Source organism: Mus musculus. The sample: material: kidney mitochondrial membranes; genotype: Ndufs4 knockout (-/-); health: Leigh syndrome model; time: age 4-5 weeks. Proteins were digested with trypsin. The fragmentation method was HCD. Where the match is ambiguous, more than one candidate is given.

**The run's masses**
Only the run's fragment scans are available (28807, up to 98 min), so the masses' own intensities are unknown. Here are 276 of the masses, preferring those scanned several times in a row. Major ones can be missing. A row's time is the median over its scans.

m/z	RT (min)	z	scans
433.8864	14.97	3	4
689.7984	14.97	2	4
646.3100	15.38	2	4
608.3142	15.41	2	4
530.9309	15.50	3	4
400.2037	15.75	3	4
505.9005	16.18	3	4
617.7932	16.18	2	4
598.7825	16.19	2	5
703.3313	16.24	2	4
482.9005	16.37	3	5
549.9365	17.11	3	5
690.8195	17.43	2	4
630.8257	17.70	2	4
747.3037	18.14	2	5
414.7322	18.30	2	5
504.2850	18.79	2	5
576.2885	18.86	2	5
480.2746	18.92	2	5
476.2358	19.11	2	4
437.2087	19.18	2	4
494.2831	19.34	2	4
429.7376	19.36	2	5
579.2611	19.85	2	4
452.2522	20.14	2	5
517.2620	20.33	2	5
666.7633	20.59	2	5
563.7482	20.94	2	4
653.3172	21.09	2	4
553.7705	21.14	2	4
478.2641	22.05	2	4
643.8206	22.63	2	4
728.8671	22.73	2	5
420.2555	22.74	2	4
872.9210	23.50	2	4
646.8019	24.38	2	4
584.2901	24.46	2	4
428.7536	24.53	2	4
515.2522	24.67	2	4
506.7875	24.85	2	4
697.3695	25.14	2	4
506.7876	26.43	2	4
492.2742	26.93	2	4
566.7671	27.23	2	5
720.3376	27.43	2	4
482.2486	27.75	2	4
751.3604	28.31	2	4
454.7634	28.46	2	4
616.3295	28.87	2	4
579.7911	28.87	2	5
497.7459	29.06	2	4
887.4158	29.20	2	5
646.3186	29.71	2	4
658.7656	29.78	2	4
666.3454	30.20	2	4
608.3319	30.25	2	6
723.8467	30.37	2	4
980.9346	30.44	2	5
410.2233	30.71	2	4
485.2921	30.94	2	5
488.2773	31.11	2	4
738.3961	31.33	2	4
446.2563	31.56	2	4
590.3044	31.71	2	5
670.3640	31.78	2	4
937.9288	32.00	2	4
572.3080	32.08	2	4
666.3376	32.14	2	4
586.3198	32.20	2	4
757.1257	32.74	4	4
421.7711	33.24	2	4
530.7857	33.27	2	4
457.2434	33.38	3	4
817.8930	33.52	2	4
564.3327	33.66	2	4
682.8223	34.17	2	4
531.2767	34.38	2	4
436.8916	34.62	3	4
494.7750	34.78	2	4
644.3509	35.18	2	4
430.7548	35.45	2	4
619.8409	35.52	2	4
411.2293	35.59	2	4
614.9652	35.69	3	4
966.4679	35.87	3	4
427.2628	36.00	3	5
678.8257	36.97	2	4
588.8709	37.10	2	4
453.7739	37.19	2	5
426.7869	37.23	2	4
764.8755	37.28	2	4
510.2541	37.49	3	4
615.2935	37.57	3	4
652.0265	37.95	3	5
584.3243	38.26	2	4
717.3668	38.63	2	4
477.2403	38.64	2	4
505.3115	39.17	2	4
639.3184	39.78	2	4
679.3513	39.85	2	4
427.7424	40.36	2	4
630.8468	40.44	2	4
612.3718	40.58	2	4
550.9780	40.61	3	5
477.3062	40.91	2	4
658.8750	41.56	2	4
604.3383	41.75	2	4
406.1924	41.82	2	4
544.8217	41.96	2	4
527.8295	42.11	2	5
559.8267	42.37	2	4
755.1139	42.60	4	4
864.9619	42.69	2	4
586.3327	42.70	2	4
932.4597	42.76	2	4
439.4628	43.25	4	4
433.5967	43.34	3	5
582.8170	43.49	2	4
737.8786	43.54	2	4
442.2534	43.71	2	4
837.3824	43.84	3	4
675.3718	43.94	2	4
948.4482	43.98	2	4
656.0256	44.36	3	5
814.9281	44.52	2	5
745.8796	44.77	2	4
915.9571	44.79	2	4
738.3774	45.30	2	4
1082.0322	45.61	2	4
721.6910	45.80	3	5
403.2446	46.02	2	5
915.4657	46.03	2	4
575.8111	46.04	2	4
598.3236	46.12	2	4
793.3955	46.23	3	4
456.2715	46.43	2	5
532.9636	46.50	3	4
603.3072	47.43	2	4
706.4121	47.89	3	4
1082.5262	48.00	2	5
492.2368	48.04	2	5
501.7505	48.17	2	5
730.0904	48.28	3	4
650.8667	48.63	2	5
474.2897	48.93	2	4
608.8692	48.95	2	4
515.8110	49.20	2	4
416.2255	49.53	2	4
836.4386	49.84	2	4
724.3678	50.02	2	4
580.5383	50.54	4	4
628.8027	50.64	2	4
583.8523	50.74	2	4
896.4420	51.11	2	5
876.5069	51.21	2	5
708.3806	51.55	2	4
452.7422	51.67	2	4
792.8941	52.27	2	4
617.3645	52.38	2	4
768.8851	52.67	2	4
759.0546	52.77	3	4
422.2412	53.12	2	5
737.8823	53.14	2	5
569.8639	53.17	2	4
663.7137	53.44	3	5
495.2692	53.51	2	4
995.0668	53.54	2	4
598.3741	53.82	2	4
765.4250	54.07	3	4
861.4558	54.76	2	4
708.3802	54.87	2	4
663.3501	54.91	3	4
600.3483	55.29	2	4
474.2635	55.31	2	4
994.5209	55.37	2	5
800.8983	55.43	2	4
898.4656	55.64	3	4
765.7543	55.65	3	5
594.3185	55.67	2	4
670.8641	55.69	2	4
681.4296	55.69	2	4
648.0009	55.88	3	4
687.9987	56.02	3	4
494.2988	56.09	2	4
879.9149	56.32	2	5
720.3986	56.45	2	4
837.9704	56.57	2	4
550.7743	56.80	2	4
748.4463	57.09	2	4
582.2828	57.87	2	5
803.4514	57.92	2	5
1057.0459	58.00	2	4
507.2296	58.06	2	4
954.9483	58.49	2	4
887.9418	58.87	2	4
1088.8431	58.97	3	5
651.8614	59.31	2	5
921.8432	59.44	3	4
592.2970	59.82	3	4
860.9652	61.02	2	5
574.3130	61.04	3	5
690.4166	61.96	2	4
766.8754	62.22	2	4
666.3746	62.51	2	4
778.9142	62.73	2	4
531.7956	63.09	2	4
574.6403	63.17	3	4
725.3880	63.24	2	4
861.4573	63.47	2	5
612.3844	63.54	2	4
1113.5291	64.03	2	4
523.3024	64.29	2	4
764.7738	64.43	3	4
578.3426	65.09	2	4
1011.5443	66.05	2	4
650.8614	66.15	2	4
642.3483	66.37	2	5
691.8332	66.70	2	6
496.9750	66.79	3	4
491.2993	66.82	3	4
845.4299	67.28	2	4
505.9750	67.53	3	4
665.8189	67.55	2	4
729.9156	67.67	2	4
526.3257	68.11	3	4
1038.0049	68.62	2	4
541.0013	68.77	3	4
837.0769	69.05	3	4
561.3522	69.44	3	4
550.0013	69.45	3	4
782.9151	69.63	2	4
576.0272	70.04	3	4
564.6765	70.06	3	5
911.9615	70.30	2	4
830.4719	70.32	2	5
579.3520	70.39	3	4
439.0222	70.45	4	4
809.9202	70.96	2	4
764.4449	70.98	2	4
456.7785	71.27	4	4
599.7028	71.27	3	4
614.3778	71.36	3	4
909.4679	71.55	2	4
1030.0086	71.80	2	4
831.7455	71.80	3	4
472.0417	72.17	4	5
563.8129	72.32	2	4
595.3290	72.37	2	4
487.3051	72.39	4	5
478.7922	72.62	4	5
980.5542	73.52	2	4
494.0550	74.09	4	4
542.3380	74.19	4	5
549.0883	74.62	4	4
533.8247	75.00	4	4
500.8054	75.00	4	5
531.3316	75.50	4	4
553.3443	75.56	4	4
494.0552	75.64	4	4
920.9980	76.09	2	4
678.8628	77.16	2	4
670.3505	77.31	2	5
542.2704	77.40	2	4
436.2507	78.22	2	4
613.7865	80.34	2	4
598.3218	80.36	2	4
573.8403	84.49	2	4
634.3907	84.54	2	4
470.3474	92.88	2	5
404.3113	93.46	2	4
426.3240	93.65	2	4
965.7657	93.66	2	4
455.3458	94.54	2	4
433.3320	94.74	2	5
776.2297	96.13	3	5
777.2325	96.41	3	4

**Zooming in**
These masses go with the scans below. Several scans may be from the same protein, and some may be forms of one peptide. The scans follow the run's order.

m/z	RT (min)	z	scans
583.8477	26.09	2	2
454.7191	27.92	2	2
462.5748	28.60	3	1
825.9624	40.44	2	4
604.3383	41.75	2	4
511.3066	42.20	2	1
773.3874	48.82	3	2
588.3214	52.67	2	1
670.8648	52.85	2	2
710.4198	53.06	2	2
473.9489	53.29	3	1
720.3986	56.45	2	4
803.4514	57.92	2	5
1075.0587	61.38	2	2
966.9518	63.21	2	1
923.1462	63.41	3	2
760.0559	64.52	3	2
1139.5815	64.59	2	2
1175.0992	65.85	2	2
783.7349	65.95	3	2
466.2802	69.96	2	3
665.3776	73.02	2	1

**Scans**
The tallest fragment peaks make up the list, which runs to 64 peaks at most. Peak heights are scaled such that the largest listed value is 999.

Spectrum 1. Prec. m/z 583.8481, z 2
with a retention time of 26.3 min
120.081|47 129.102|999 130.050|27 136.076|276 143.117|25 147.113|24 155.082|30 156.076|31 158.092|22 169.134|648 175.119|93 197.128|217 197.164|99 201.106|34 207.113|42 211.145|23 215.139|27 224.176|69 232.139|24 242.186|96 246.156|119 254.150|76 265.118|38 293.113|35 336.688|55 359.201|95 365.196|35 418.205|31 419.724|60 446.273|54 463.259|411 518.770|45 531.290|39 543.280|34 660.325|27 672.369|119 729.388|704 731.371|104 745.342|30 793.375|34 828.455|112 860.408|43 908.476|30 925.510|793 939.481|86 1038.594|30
Assigned peaks: 175.119 y1 +R; 232.139 y2 +G; 446.273 y4 +TL; 672.369 y6 +PE; 336.688 y6^2; 729.388 y7 +G; 365.196 y7^2; 828.455 y8 +V; 925.510 y9 +P; 463.259 y9^2; 1038.594 y10 +I; 242.186 b2 +KI; 158.092 y1-17; 908.476 y9-17; 224.176 b2-18; 155.082 internal GP; 169.134 internal PV-28; 197.128 internal PV; 211.145 internal IP; 215.139 internal TL; 254.150 internal PVG
Rank 1: KIPVGPETLGR (confident, 99%)
Source protein: ATP synthase F(1) complex catalytic subunit beta, mitochondrial (Atp5f1b, P56480)

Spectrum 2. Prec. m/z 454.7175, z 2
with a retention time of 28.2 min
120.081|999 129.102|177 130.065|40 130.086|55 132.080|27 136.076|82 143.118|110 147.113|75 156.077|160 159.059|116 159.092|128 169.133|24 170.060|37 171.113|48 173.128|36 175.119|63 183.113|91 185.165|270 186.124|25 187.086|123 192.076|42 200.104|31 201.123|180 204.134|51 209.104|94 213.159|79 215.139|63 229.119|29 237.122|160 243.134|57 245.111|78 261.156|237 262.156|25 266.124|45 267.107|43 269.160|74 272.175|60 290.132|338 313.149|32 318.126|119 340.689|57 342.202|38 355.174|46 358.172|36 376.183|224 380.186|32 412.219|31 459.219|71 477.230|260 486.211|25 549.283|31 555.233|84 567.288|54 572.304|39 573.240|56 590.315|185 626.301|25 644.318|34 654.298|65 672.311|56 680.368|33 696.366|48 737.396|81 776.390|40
Assigned peaks: 237.122 y2 +FA; 209.104 b2 +AH; 266.124 b3 +G; 486.211 b5 +GY; 573.240 b6 +S; 672.311 b7 +V; 555.233 b6-18; 654.298 b7-18; 644.318 a7; 120.081 Imm-F; 136.076 Imm-Y
Rank 1: AHGGYSVFA (likely, 75%)
Source protein: ATP synthase F(1) complex catalytic subunit beta, mitochondrial (Atp5f1b, P56480), if the peptide is right

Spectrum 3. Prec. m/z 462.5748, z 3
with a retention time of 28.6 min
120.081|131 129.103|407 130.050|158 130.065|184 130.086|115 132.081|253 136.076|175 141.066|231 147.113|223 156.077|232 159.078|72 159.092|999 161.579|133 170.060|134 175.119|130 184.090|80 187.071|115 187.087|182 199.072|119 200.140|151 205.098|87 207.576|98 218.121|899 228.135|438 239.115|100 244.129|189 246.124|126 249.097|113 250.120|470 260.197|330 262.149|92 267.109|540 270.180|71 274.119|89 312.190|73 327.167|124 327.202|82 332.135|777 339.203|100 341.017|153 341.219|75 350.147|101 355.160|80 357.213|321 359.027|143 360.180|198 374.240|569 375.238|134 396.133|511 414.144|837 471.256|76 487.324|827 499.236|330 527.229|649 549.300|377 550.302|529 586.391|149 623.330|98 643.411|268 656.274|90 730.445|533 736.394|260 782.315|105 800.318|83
Assigned peaks: 147.113 y1 +K; 260.197 y2 +L; 374.240 y3 +N; 487.324 y4 +I; 586.391 y5 +V; 643.411 y6 +G; 730.445 y7 +S; 267.109 b2 +HE; 414.144 b3 +M(ox); 207.576 b3^2; 527.229 b4 +I; 656.274 b5 +E; 800.318 b7 +SG; 129.103 y1-18; 130.086 y1-17; 357.213 y3-17; 249.097 b2-18; 350.147 b3-64; 396.133 b3-18; 782.315 b7-18; 239.115 a2; 499.236 a4; 244.129 internal SGV; 270.180 internal GVI; 327.202 internal VIN; 341.219 internal INL
Rank 1: HEM(ox)IESGVINLK (confident, 99%)
Source protein: ATP synthase F(1) complex catalytic subunit beta, mitochondrial (Atp5f1b, P56480)

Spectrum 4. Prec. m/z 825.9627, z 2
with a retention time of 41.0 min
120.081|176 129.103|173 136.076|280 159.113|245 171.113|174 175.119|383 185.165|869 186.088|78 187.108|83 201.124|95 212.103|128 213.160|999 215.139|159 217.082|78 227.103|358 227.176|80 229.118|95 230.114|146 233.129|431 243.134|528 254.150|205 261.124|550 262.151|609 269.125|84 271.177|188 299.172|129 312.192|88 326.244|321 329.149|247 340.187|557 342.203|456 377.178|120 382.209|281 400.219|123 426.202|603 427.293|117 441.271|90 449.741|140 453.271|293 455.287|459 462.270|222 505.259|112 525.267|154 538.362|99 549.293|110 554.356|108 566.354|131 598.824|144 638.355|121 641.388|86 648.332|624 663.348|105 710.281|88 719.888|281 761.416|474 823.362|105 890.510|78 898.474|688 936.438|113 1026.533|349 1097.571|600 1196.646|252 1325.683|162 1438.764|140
Assigned peaks: 175.119 y1 +R; 462.270 y4 +STV; 648.332 y6 +GE; 761.416 y7 +L; 898.474 y8 +H; 449.741 y8^2; 1026.533 y9 +Q; 1097.571 y10 +A; 549.293 y10^2; 1196.646 y11 +V; 598.824 y11^2; 1325.683 y12 +E; 663.348 y12^2; 1438.764 y13 +L; 719.888 y13^2; 213.160 b2 +LV; 326.244 b3 +L; 455.287 b4 +E; 554.356 b5 +V; 890.510 b8 +AQH; 505.259 y9-17^2; 185.165 a2; 427.293 a4; 171.113 internal VA; 201.124 internal TV; 215.139 internal LE-28; 217.082 internal ES; 229.118 internal EV; 243.134 internal LE; 299.172 internal VAQ; 342.203 internal VLE; 441.271 internal VLEV
Rank 1: LVLEVAQHLGESTVR (confident, 99%)
Source protein: ATP synthase F(1) complex catalytic subunit beta, mitochondrial (Atp5f1b, P56480)

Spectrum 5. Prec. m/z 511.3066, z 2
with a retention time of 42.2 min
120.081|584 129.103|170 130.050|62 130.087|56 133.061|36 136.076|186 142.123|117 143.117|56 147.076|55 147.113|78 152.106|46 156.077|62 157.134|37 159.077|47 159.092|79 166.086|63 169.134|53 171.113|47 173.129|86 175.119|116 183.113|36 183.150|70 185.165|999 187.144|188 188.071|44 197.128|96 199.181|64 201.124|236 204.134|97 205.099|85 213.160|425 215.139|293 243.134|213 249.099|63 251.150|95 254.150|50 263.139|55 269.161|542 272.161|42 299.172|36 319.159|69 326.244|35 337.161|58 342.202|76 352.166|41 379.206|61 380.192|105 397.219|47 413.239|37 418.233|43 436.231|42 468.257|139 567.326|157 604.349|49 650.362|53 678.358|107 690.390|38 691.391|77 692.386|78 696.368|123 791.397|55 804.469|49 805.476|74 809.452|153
Against scan 4, this peptide measures about 629.31 Da lighter. Recurring here: scan 4's b2 and b3. Shifted by that mass: scan 4's y8 to 269.161 (y2 here), y9 to 397.219 (y3 here), y10 to 468.257 (y4 here), y11 to 567.326 (y5 here), y12 to 696.368 (y6 here).
Assigned peaks: 269.161 y2 +HL; 397.219 y3 +Q; 468.257 y4 +A; 567.326 y5 +V; 696.368 y6 +E; 809.452 y7 +L; 213.160 b2 +LV; 326.244 b3 +L; 251.150 y2-18; 380.192 y3-17; 678.358 y6-18; 185.165 a2; 299.172 internal VAQ; 337.161 internal AQH; 342.202 internal VLE; 413.239 internal LEVA; 436.231 internal VAQH
Rank 1: LVLEVAQHL (confident, 99%)
Source protein: ATP synthase F(1) complex catalytic subunit beta, mitochondrial (Atp5f1b, P56480)

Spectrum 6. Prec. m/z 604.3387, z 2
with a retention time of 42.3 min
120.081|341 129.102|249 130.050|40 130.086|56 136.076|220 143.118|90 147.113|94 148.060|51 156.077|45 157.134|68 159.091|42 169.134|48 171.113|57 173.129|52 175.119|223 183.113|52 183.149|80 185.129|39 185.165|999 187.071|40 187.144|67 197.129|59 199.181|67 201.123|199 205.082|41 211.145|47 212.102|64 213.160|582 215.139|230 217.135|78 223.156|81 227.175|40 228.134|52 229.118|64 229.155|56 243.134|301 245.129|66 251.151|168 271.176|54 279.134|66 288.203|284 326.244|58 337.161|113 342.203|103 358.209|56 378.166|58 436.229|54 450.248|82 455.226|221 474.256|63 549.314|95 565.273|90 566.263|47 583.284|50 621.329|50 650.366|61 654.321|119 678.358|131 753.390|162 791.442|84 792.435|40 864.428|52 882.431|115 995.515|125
Compared with scan 5, the neutral mass is about 186.06 Da heavier. Shared peaks include that scan's b2 and b3. Shifted by that mass: that scan's y2 to 455.226 (y4 here), y3 to 583.284 (y5 here), y4 to 654.321 (y6 here), y5 to 753.390 (y7 here), y6 to 882.431 (y8 here).
Assigned peaks: 148.060 y1 +E; 205.082 y2 +G; 455.226 y4 +HL; 583.284 y5 +Q; 654.321 y6 +A; 753.390 y7 +V; 882.431 y8 +E; 995.515 y9 +L; 213.160 b2 +LV; 326.244 b3 +L; 130.050 y1-18; 187.071 y2-18; 565.273 y5-18; 864.428 y8-18; 185.165 a2; 337.161 internal AQH; 342.203 internal VLE; 436.229 internal VAQH; 450.248 internal AQHL
Rank 1: LVLEVAQHLGE (confident, 99%)
Source protein: ATP synthase F(1) complex catalytic subunit beta, mitochondrial (Atp5f1b, P56480)

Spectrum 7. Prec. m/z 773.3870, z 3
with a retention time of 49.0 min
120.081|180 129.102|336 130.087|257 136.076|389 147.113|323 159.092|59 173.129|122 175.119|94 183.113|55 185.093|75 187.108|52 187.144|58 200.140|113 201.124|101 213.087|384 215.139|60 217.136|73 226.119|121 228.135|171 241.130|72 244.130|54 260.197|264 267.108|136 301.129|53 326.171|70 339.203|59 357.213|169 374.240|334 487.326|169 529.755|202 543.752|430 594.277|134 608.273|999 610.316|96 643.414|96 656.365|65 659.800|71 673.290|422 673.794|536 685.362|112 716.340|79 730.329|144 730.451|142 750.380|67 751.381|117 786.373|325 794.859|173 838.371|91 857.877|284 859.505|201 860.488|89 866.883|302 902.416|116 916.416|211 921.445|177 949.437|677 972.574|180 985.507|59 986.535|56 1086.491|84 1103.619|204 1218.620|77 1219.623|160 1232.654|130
Compared with scan 3, the neutral mass is about 932.44 Da heavier. Shared peaks include scan 3's y1, y2, y3, y4, y6 and y7. Shifted by that mass, divided by the ion's charge: scan 3's b3^2 to 673.794 (b11^2 here).
Assigned peaks: 147.113 y1 +K; 260.197 y2 +L; 374.240 y3 +N; 487.326 y4 +I; 643.414 y6 +GV; 730.451 y7 +S; 972.574 y9 +IE; 1103.619 y10 +M; 1232.654 y11 +E; 685.362 y12^2 +H; 673.290 b6; 786.373 b7 +L; 949.437 b8 +Y; 1086.491 b9 +H; 543.752 b9^2; 608.273 b10^2 +E; 673.794 b11^2 +M; 730.329 b12^2 +I; 794.859 b13^2 +E; 838.371 b14^2 +S; 866.883 b15^2 +G; 916.416 b16^2 +V; 129.102 y1-18; 130.087 y1-17; 357.213 y3-17; 241.130 b2-17; 857.877 b15-18^2; 921.445 a8; 200.140 internal IN-28; 226.119 internal SGV-18; 228.135 internal IN; 244.130 internal SGV; 267.108 internal HE; 301.129 internal YH; 136.076 Imm-Y
Rank 1: TREGNDLYHEMIESGVINLK (confident, 99%)
Source protein: ATP synthase F(1) complex catalytic subunit beta, mitochondrial (Atp5f1b, P56480)

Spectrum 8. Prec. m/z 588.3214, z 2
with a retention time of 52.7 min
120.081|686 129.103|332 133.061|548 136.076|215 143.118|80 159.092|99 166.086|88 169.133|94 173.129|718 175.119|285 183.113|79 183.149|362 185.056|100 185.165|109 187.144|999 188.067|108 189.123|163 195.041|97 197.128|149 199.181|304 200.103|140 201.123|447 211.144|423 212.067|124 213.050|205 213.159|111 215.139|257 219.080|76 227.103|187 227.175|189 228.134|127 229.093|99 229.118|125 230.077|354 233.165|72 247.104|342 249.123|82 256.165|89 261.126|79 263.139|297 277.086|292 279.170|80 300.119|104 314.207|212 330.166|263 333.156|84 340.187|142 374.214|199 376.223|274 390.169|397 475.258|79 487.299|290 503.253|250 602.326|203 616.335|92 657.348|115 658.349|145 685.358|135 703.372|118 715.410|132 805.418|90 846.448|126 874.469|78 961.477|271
Assigned peaks: 133.061 y1 +N; 247.104 y2 +N; 201.123 b2 +TV; 314.207 b3 +L; 703.372 b6 +IM(ox)E; 229.093 y2-18; 230.077 y2-17; 183.113 b2-18; 685.358 b6-18; 173.129 a2; 374.214 internal LIM(ox); 390.169 internal IM(ox)E; 503.253 internal LIM(ox)E
Rank 1: TVLIM(ox)ELINN (confident, 99%)
Source protein: ATP synthase F(1) complex catalytic subunit beta, mitochondrial (Atp5f1b, P56480)

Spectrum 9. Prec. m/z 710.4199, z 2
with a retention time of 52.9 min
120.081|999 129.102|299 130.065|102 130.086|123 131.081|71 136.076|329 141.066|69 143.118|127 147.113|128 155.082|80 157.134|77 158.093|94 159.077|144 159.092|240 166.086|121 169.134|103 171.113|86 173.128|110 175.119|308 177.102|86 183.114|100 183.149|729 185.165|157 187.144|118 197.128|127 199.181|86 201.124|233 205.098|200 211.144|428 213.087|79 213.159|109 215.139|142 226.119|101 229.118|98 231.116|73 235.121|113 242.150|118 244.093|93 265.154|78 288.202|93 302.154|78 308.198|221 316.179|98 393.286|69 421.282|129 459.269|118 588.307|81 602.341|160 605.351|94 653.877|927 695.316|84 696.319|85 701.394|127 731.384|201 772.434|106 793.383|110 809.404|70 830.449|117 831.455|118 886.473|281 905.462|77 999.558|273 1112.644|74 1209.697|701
Assigned peaks: 175.119 y1 +R; 459.269 y4 +VQG; 588.307 y5 +E; 701.394 y6 +L; 772.434 y7 +A; 886.473 y8 +N; 999.558 y9 +L; 1112.644 y10 +I; 1209.697 y11 +P; 605.351 y11^2; 653.877 y12^2 +P; 211.144 b2 +LP; 308.198 b3 +P; 421.282 b4 +I; 158.093 y1-17; 183.149 a2; 393.286 a4; 201.124 internal EV-28; 229.118 internal EV
Rank 1: LPPILNALEVQGR (confident, 99%)
Source protein: ATP synthase F(1) complex catalytic subunit beta, mitochondrial (Atp5f1b, P56480)

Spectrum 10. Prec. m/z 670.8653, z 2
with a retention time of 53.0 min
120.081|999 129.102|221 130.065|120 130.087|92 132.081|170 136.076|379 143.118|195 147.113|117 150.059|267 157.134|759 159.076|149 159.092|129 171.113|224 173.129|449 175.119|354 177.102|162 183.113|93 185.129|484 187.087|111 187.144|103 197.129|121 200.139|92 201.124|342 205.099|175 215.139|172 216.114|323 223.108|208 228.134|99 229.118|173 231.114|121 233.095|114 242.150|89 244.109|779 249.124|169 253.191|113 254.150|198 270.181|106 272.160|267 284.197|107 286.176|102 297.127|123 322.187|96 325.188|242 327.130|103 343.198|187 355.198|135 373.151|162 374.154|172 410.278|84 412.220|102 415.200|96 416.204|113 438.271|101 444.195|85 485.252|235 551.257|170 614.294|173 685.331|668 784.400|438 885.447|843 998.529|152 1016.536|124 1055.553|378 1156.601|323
Assigned peaks: 175.119 y1 +R; 322.187 y2 +F; 485.252 y3 +Y; 614.294 y4 +E; 685.331 y5 +A; 784.400 y6 +V; 885.447 y7 +T; 998.529 y8 +L; 1055.553 y9 +G; 1156.601 y10 +T; 185.129 b2 +AL; 286.176 b3 +T; 343.198 b4 +G; 325.188 b4-18; 438.271 b5-18; 157.134 a2; 143.118 internal GL-28; 159.076 internal TG; 171.113 internal GL; 173.129 internal TV-28; 183.113 internal TV-18; 187.144 internal LT-28; 197.129 internal LT-18; 201.124 internal TV; 215.139 internal LT; 254.150 internal LTG-18; 272.160 internal LTG; 120.081 Imm-F; 136.076 Imm-Y
Rank 1: ALTGLTVAEYFR (confident, 99%)
Source protein: ATP synthase F(1) complex catalytic subunit beta, mitochondrial (Atp5f1b, P56480)

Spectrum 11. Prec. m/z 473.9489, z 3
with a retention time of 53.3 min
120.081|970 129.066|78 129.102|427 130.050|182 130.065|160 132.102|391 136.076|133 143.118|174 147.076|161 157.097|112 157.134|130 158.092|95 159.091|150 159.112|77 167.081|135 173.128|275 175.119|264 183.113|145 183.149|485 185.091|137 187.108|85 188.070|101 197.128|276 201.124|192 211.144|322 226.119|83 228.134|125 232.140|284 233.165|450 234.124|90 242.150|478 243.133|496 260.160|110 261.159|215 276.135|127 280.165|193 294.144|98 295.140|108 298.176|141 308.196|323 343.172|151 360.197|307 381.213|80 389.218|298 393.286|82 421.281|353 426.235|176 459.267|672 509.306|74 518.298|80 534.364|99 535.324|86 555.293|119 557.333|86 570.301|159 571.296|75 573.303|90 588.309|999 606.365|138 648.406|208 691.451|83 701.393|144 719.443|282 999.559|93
The same neutral mass as scan 9, at another charge and at about the same time. The peaks in common include that scan's b2, b3, b4, y1, y4, y5, y6 and y9.
Assigned peaks: 175.119 y1 +R; 232.140 y2 +G; 360.197 y3 +Q; 459.267 y4 +V; 588.309 y5 +E; 701.393 y6 +L; 999.559 y9 +LNA; 211.144 b2 +LP; 308.196 b3 +P; 421.281 b4 +I; 534.364 b5 +L; 648.406 b6 +N; 719.443 b7 +A; 158.092 y1-17; 343.172 y3-17; 570.301 y5-18; 183.149 a2; 393.286 a4; 691.451 a7; 509.306 internal PILNA; 535.324 internal PPILN; 606.365 internal PPILNA
Rank 1: LPPILNALEVQGR (confident, 99%)
Source protein: ATP synthase F(1) complex catalytic subunit beta, mitochondrial (Atp5f1b, P56480)

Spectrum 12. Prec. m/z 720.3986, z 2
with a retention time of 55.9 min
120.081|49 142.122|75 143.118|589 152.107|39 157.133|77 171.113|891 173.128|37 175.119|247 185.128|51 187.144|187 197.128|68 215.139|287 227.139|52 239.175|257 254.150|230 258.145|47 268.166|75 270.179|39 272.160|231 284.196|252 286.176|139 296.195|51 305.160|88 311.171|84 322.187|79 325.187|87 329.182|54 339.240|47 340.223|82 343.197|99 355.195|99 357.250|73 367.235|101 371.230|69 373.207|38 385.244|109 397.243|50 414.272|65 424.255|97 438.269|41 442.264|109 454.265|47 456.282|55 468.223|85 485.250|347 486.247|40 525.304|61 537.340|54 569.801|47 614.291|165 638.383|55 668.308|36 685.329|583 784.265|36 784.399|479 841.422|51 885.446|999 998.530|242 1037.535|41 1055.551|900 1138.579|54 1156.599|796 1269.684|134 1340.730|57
Compared with scan 10, the neutral mass is about 99.07 Da heavier. The peaks in common include that scan's y3, y4, y5, y6, y7, y8, y9 and y10. Moved by the same mass: that scan's b2 to 284.196 (b3 here), b3 to 385.244 (b4 here), b4 to 442.264 (b5 here).
Assigned peaks: 175.119 y1 +R; 322.187 y2 +F; 485.250 y3 +Y; 614.291 y4 +E; 685.329 y5 +A; 784.399 y6 +V; 885.446 y7 +T; 998.530 y8 +L; 1055.551 y9 +G; 1156.599 y10 +T; 1269.684 y11 +L; 1340.730 y12 +A; 171.113 b2 +VA; 284.196 b3 +L; 385.244 b4 +T; 442.264 b5 +G; 305.160 y2-17; 468.223 y3-17; 668.308 y5-17; 1037.535 y9-18; 1138.579 y10-18; 569.801 y10-18^2; 367.235 b4-18; 424.255 b5-18; 537.340 b6-18; 638.383 b7-18; 143.118 a2; 357.250 a4; 414.272 a5; 157.133 internal AL-28; 185.128 internal AL; 187.144 internal LT-28; 197.128 internal LT-18; 215.139 internal LT; 254.150 internal LTG-18; 268.166 internal ALT-18; 272.160 internal LTG; 286.176 internal ALT; 343.197 internal ALTG; 371.230 internal GLTV; 373.207 internal TGLT; 120.081 Imm-F
Rank 1: VALTGLTVAEYFR (confident, 99%)
Source protein: ATP synthase F(1) complex catalytic subunit beta, mitochondrial (Atp5f1b, P56480)

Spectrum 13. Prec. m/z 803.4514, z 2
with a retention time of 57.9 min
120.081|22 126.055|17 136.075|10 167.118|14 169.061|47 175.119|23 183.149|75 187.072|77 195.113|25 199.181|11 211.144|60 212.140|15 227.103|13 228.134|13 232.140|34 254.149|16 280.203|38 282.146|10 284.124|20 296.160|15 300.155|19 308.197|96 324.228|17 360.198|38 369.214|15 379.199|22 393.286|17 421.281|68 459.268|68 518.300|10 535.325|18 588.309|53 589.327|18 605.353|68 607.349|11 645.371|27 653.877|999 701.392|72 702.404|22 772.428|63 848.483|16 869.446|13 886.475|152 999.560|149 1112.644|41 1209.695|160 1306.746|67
Relative to scan 9, the neutral mass is about 186.06 Da heavier. Shared peaks include scan 9's y6, y7, y8, y9, y10, y11, y11^2 and y12^2. Shifted by that mass: scan 9's b4 to 607.349 (b6 here).
Assigned peaks: 175.119 y1 +R; 232.140 y2 +G; 360.198 y3 +Q; 459.268 y4 +V; 588.309 y5 +E; 701.392 y6 +L; 772.428 y7 +A; 886.475 y8 +N; 999.560 y9 +L; 1112.644 y10 +I; 1209.695 y11 +P; 605.353 y11^2; 1306.746 y12 +P; 653.877 y12^2; 187.072 b2 +EG; 300.155 b3 +L; 607.349 b6 +PPI; 869.446 y8-17; 645.371 y12-17^2; 169.061 b2-18; 282.146 b3-18; 379.199 b4-18; 167.118 internal PP-28; 183.149 internal LP-28; 195.113 internal PP; 211.144 internal LP; 228.134 internal LN; 308.197 internal LPP; 324.228 internal PIL; 421.281 internal LPPI; 535.325 internal PPILN
Rank 1: EGLPPILNALEVQGR (confident, 99%)
Source protein: ATP synthase F(1) complex catalytic subunit beta, mitochondrial (Atp5f1b, P56480)

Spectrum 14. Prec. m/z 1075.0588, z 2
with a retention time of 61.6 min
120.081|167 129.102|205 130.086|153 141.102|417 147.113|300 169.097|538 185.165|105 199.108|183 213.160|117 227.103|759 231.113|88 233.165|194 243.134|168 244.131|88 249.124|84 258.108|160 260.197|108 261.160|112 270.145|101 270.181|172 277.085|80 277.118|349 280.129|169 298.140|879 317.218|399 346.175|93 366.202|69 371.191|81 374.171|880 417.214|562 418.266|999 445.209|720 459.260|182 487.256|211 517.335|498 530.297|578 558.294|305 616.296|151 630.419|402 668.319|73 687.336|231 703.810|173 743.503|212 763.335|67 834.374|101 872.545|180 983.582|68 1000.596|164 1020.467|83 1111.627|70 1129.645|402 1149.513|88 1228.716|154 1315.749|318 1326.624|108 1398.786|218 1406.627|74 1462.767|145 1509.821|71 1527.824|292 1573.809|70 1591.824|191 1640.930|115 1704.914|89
Assigned peaks: 147.113 y1 +K; 260.197 y2 +I; 317.218 y3 +G; 418.266 y4 +T; 517.335 y5 +V; 630.419 y6 +L; 743.503 y7 +I; 872.545 y8 +E; 1000.596 y9 +Q; 1129.645 y10 +E; 1228.716 y11 +V; 1315.749 y12 +S; 1591.824 y14 +EM(ox); 1704.914 y15 +I; 169.097 b2 +AP; 298.140 b3 +E; 445.209 b4 +F; 558.294 b5 +I; 687.336 b6 +E; 834.374 b7 +M(ox); 1020.467 b9 +SV; 1149.513 b10 +E; 1406.627 b12 +QE; 129.102 y1-18; 130.086 y1-17; 983.582 y9-17; 1111.627 y10-18; 1398.786 y13-64; 1527.824 y14-64; 1573.809 y14-18; 280.129 b3-18; 141.102 a2; 270.145 a3; 417.214 a4; 530.297 a5; 185.165 internal LV-28; 199.108 internal PE-28; 213.160 internal LV; 227.103 internal PE; 233.165 internal FI-28; 243.134 internal IE; 249.124 internal EF-28; 258.108 internal EQ; 261.160 internal FI; 277.085 internal EM(ox); 277.118 internal EF; 371.191 internal QEI; 374.171 internal PEF; 487.256 internal PEFI; 616.296 internal PEFIE; 763.335 internal PEFIEM(ox); 120.081 Imm-F
Rank 1: APEFIEM(ox)SVEQEILVTGIK (confident, 99%)
Source protein: ATP synthase F(1) complex catalytic subunit beta, mitochondrial (Atp5f1b, P56480)

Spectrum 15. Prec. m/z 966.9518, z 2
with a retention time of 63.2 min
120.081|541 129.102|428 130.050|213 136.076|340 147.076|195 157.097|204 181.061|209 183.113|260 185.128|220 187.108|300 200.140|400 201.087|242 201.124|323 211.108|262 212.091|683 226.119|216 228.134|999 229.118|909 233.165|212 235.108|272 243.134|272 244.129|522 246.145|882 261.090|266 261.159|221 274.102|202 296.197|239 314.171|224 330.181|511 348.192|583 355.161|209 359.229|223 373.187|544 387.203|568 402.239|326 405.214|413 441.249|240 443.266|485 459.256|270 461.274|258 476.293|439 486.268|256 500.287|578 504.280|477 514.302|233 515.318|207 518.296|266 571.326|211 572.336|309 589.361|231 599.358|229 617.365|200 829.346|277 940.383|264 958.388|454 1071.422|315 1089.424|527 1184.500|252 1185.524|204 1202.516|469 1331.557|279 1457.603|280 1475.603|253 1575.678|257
Assigned peaks: 246.145 y2 +NL; 359.229 y3 +I; 515.318 y5 +GV; 829.346 b7; 958.388 b8 +E; 1089.424 b9 +M; 1202.516 b10 +I; 1331.557 b11 +E; 1475.603 b13 +SG; 228.134 y2-18; 229.118 y2-17; 940.383 b8-18; 1071.422 b9-18; 1184.500 b10-18; 1457.603 b13-18; 226.119 internal SGV-18; 244.129 internal SGV; 274.102 internal ESG; 136.076 Imm-Y
Rank 1: EGNDLYHEMIESGVINL (confident, 99%)
Source protein: ATP synthase F(1) complex catalytic subunit beta, mitochondrial (Atp5f1b, P56480)

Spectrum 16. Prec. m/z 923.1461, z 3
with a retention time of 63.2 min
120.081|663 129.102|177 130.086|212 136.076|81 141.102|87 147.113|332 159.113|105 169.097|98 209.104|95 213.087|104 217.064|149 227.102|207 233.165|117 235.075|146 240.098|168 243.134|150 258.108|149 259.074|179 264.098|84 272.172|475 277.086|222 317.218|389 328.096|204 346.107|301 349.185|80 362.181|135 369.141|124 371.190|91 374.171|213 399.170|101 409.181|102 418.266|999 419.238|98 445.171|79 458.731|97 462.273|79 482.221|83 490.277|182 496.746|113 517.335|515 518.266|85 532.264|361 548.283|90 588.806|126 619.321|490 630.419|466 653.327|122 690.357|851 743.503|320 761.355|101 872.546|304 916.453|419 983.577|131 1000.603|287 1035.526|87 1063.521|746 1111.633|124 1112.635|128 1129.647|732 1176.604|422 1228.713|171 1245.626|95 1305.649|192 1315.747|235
Compared with scan 14, the neutral mass is about 618.31 Da heavier. The peaks in common include that scan's y5, y6, y7, y8, y9, y10, y11 and y12. Moved by the same mass: scan 14's b3 to 916.453 (b9 here), b4 to 1063.521 (b10 here), b5 to 1176.604 (b11 here), b6 to 1305.649 (b12 here).
Assigned peaks: 147.113 y1 +K; 317.218 y3 +GI; 159.113 y3^2; 418.266 y4 +T; 517.335 y5 +V; 630.419 y6 +L; 743.503 y7 +I; 872.546 y8 +E; 1000.603 y9 +Q; 1129.647 y10 +E; 1228.713 y11 +V; 1315.747 y12 +S; 169.097 b2 +AP; 419.238 b4 +IH; 490.277 b5 +A; 619.321 b6 +E; 690.357 b7 +A; 916.453 b9 +PE; 458.731 b9^2; 1063.521 b10 +F; 532.264 b10^2; 1176.604 b11 +I; 588.806 b11^2; 1305.649 b12 +E; 653.327 b12^2; 129.102 y1-18; 130.086 y1-17; 983.577 y9-17; 1111.633 y10-18; 761.355 b14-18^2; 1245.626 b23-18^2; 141.102 a2; 1035.526 a10; 209.104 internal HA; 217.064 internal M(ox)S-18; 227.102 internal PE; 235.075 internal M(ox)S; 240.098 internal EQ-18; 243.134 internal IE; 258.108 internal EQ; 259.074 internal EM(ox)-18; 277.086 internal EM(ox); 371.190 internal QEI; 374.171 internal PEF; 409.181 internal HAEA; 548.283 internal PIHAE; 120.081 Imm-F; 1112.635 y10-18 M+1
Rank 1: APIHAEAPEFIEM(ox)SVEQEILVTGIK (confident, 99%)
Source protein: ATP synthase F(1) complex catalytic subunit beta, mitochondrial (Atp5f1b, P56480)

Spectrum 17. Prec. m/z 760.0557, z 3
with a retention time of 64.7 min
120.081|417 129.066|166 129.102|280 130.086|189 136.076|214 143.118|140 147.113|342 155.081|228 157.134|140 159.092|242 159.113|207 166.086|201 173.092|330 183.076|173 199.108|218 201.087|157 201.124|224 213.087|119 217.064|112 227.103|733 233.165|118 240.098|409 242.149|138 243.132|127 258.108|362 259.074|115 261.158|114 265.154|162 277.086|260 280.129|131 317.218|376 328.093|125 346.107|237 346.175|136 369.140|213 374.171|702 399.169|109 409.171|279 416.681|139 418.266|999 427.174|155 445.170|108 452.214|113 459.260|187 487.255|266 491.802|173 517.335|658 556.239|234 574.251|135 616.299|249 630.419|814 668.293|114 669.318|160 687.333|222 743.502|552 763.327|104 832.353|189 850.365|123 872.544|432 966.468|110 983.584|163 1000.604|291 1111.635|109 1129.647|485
Compared with scan 14, this peptide measures about 129.04 Da heavier. Recurring here: that scan's y3, y4, y5, y6, y7, y8, y9 and y10. Moved by the same mass: that scan's b4 to 574.251 (b5 here), b5 to 687.333 (b6 here).
Assigned peaks: 147.113 y1 +K; 317.218 y3 +GI; 159.113 y3^2; 418.266 y4 +T; 517.335 y5 +V; 630.419 y6 +L; 743.502 y7 +I; 872.544 y8 +E; 1000.604 y9 +Q; 1129.647 y10 +E; 201.087 b2 +EA; 574.251 b5 +PEF; 687.333 b6 +I; 129.102 y1-18; 130.086 y1-17; 201.124 y4-17^2; 983.584 y9-17; 491.802 y9-18^2; 1111.635 y10-18; 183.076 b2-18; 280.129 b3-18; 409.171 b4-18; 556.239 b5-18; 669.318 b6-18; 173.092 a2; 199.108 internal PE-28; 227.103 internal PE; 233.165 internal FI-28; 240.098 internal EQ-18; 243.132 internal IE; 258.108 internal EQ; 259.074 internal EM(ox)-18; 261.158 internal FI; 277.086 internal EM(ox); 374.171 internal PEF; 487.255 internal PEFI; 616.299 internal PEFIE; 120.081 Imm-F
Rank 1: EAPEFIEM(ox)SVEQEILVTGIK (confident, 99%)
Source protein: ATP synthase F(1) complex catalytic subunit beta, mitochondrial (Atp5f1b, P56480)

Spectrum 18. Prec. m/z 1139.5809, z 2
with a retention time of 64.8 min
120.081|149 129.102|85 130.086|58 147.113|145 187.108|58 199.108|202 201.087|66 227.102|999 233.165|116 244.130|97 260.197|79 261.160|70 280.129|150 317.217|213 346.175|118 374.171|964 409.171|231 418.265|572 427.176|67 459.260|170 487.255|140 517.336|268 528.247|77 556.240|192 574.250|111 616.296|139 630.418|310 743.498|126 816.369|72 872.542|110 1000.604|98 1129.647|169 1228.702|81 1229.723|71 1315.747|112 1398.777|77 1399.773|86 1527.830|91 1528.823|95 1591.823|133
The same neutral mass as scan 17, in a different charge state and at about the same time. The peaks in common include that scan's y3, y4, y5, y6, y7, y8, y9 and y10.
Assigned peaks: 147.113 y1 +K; 260.197 y2 +I; 317.217 y3 +G; 418.265 y4 +T; 517.336 y5 +V; 630.418 y6 +L; 743.498 y7 +I; 872.542 y8 +E; 1000.604 y9 +Q; 1129.647 y10 +E; 1228.702 y11 +V; 1315.747 y12 +S; 1591.823 y14 +EM(ox); 201.087 b2 +EA; 427.176 b4 +PE; 574.250 b5 +F; 816.369 b7 +IE; 129.102 y1-18; 130.086 y1-17; 1398.777 y13-64; 1527.830 y14-64; 280.129 b3-18; 409.171 b4-18; 556.240 b5-18; 187.108 internal SV; 199.108 internal PE-28; 227.102 internal PE; 233.165 internal FI-28; 261.160 internal FI; 374.171 internal PEF; 487.255 internal PEFI; 616.296 internal PEFIE; 120.081 Imm-F; 1399.773 y13-64 M+1; 1528.823 y14-64 M+1
Rank 1: EAPEFIEM(ox)SVEQEILVTGIK (confident, 99%)
Source protein: ATP synthase F(1) complex catalytic subunit beta, mitochondrial (Atp5f1b, P56480)

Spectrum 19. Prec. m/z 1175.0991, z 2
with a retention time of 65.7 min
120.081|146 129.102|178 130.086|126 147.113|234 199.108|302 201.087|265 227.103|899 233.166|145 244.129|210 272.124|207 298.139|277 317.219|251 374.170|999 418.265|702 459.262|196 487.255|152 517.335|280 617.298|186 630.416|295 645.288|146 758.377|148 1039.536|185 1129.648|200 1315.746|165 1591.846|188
Compared with scan 18, the neutral mass is about 71.04 Da heavier. The peaks in common include scan 18's y1, y3, y4, y5, y6, y10 and y12. Moved by the same mass: that scan's b2 to 272.124 (b3 here), b5 to 645.288 (b6 here).
Assigned peaks: 147.113 y1 +K; 317.219 y3 +GI; 418.265 y4 +T; 517.335 y5 +V; 630.416 y6 +L; 1129.648 y10; 1315.746 y12 +SV; 1039.536 y18^2; 201.087 b2 +AE; 272.124 b3 +A; 645.288 b6 +PEF; 758.377 b7 +I; 129.102 y1-18; 130.086 y1-17; 244.129 a3; 199.108 internal PE-28; 227.103 internal PE; 298.139 internal EAP; 374.170 internal PEF; 487.255 internal PEFI; 120.081 Imm-F
Rank 1: AEAPEFIEM(ox)SVEQEILVTGIK (confident, 99%)
Source protein: ATP synthase F(1) complex catalytic subunit beta, mitochondrial (Atp5f1b, P56480)

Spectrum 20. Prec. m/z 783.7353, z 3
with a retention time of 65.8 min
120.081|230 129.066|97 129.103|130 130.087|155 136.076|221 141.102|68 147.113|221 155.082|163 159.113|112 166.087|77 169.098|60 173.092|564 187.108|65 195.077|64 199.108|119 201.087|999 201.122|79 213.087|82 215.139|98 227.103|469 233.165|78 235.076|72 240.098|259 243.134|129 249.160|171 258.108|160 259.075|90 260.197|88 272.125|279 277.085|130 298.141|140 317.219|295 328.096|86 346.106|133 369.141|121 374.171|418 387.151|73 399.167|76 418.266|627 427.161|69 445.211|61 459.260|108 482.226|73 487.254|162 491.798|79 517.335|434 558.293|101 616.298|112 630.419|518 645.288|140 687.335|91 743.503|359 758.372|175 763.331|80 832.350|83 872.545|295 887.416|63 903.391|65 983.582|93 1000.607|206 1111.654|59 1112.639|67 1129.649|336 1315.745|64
Same neutral mass as scan 19, at another charge and at about the same time. The peaks in common include that scan's b7, y1, y3, y4, y5, y6, y10 and y12.
Assigned peaks: 147.113 y1 +K; 260.197 y2 +I; 317.219 y3 +G; 159.113 y3^2; 418.266 y4 +T; 517.335 y5 +V; 630.419 y6 +L; 743.503 y7 +I; 872.545 y8 +E; 1000.607 y9 +Q; 1129.649 y10 +E; 1315.745 y12 +SV; 201.087 b2 +AE; 272.125 b3 +A; 645.288 b6 +PEF; 758.372 b7 +I; 887.416 b8 +E; 129.103 y1-18; 130.087 y1-17; 201.122 y4-17^2; 983.582 y9-17; 491.798 y9-18^2; 173.092 a2; 141.102 internal AP-28; 169.098 internal AP; 187.108 internal SV; 199.108 internal PE-28; 215.139 internal IE-28; 227.103 internal PE; 235.076 internal M(ox)S; 240.098 internal EQ-18; 243.134 internal IE; 258.108 internal EQ; 259.075 internal EM(ox)-18; 277.085 internal EM(ox); 298.141 internal EAP; 369.141 internal EQE-18; 374.171 internal PEF; 387.151 internal EQE; 445.211 internal APEF; 487.254 internal PEFI; 616.298 internal PEFIE; 763.331 internal PEFIEM(ox); 120.081 Imm-F
Rank 1: AEAPEFIEM(ox)SVEQEILVTGIK (confident, 99%)
Source protein: ATP synthase F(1) complex catalytic subunit beta, mitochondrial (Atp5f1b, P56480)

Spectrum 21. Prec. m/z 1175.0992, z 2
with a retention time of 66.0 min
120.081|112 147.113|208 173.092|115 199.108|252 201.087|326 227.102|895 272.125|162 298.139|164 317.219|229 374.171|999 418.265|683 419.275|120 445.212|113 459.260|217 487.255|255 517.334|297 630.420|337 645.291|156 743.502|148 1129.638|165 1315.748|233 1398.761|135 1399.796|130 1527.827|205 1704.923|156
The same precursor as scan 19 and at about the same time. Recurring here: that scan's b6, y1, y3, y4, y5, y6, y10 and y12.
Assigned peaks: 147.113 y1 +K; 317.219 y3 +GI; 418.265 y4 +T; 517.334 y5 +V; 630.420 y6 +L; 743.502 y7 +I; 1129.638 y10 +EQE; 1315.748 y12 +SV; 1704.923 y15 +IEM(ox); 201.087 b2 +AE; 272.125 b3 +A; 645.291 b6 +PEF; 1527.827 y14-64; 173.092 a2; 199.108 internal PE-28; 227.102 internal PE; 298.139 internal EAP; 374.171 internal PEF; 487.255 internal PEFI; 120.081 Imm-F
Rank 1: AEAPEFIEM(ox)SVEQEILVTGIK (confident, 99%)
Source protein: ATP synthase F(1) complex catalytic subunit beta, mitochondrial (Atp5f1b, P56480)

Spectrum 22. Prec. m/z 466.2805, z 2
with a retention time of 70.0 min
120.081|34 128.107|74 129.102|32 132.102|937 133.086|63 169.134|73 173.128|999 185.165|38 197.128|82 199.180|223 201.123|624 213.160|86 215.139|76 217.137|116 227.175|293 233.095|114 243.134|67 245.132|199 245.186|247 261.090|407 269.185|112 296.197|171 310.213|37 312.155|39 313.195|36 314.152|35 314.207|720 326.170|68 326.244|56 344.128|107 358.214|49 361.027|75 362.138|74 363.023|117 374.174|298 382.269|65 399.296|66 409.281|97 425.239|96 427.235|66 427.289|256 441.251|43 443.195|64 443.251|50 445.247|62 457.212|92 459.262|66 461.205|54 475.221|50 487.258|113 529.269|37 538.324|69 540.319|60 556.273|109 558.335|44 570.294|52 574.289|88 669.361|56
Assigned peaks: 132.102 y1 +I; 245.186 y2 +L; 201.123 b2 +TV; 314.207 b3 +L; 427.289 b4 +I; 558.335 b5 +M; 227.175 y2-18; 487.258 y4-18; 296.197 b3-18; 409.281 b4-18; 540.319 b5-18; 669.361 b6-18; 173.128 a2; 399.296 a4; 185.165 internal VL-28; 213.160 internal VL; 215.139 internal EL-28; 217.137 internal IM-28; 233.095 internal ME-28; 243.134 internal EL; 245.132 internal IM; 261.090 internal ME; 326.244 internal VLI; 358.214 internal LIM; 374.174 internal IME
Rank 1: TVLIMELI (confident, 99%)
Source protein: ATP synthase F(1) complex catalytic subunit beta, mitochondrial (Atp5f1b, P56480)

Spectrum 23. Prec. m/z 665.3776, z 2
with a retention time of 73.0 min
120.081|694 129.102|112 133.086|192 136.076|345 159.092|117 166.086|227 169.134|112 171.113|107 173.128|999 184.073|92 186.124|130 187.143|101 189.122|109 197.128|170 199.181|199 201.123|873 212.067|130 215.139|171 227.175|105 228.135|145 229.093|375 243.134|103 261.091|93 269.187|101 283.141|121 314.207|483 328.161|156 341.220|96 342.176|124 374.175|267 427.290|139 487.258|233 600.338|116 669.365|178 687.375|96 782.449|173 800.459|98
Against scan 22, the neutral mass is about 398.19 Da heavier. Shared peaks include scan 22's b2, b3 and b4.
Assigned peaks: 189.122 y2 +VA; 201.123 b2 +TV; 314.207 b3 +L; 427.290 b4 +I; 687.375 b6 +ME; 800.459 b7 +L; 171.113 y2-18; 669.365 b6-18; 782.449 b7-18; 173.128 a2; 328.161 internal NNV; 341.220 internal LIN; 342.176 internal INN; 374.175 internal IME; 487.258 internal LIME
Rank 1: TVLIMELINNVA (confident, 99%)
Source protein: ATP synthase F(1) complex catalytic subunit beta, mitochondrial (Atp5f1b, P56480)

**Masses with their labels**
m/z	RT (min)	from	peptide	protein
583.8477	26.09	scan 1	KIPVGPETLGR	Atp5f1b
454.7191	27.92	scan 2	AHGGYSVFA (uncertain)	Atp5f1b, if the peptide is right
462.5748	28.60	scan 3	HEM(ox)IESGVINLK	Atp5f1b
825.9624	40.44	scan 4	LVLEVAQHLGESTVR	Atp5f1b
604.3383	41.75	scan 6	LVLEVAQHLGE	Atp5f1b
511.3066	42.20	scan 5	LVLEVAQHL	Atp5f1b
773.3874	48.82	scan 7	TREGNDLYHEMIESGVINLK	Atp5f1b
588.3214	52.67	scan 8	TVLIM(ox)ELINN	Atp5f1b
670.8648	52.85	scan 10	ALTGLTVAEYFR	Atp5f1b
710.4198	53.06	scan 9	LPPILNALEVQGR	Atp5f1b
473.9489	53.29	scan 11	LPPILNALEVQGR	Atp5f1b
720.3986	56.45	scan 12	VALTGLTVAEYFR	Atp5f1b
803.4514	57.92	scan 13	EGLPPILNALEVQGR	Atp5f1b
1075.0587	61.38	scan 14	APEFIEM(ox)SVEQEILVTGIK	Atp5f1b
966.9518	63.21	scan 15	EGNDLYHEMIESGVINL	Atp5f1b
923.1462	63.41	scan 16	APIHAEAPEFIEM(ox)SVEQEILVTGIK	Atp5f1b
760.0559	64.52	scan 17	EAPEFIEM(ox)SVEQEILVTGIK	Atp5f1b
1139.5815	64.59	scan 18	EAPEFIEM(ox)SVEQEILVTGIK	Atp5f1b
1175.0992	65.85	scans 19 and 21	AEAPEFIEM(ox)SVEQEILVTGIK	Atp5f1b
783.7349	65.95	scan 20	AEAPEFIEM(ox)SVEQEILVTGIK	Atp5f1b
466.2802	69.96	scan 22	TVLIMELI	Atp5f1b
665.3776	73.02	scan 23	TVLIMELINNVA	Atp5f1b

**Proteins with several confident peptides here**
- Scans 1, 3, 4, 5, 6, 7, 8, 9, 10, 11, 12, 13, 14, 15, 16, 17, 18, 19, 20, 21, 22 and 23: 18 peptides of ATP synthase F(1) complex catalytic subunit beta, mitochondrial (Atp5f1b, P56480). These scans cover residues 77-91, 95-109, 133-143, 164-188, 213-224, 240-259 and 282-294 of its 529 residues. Scan 2 may belong here too.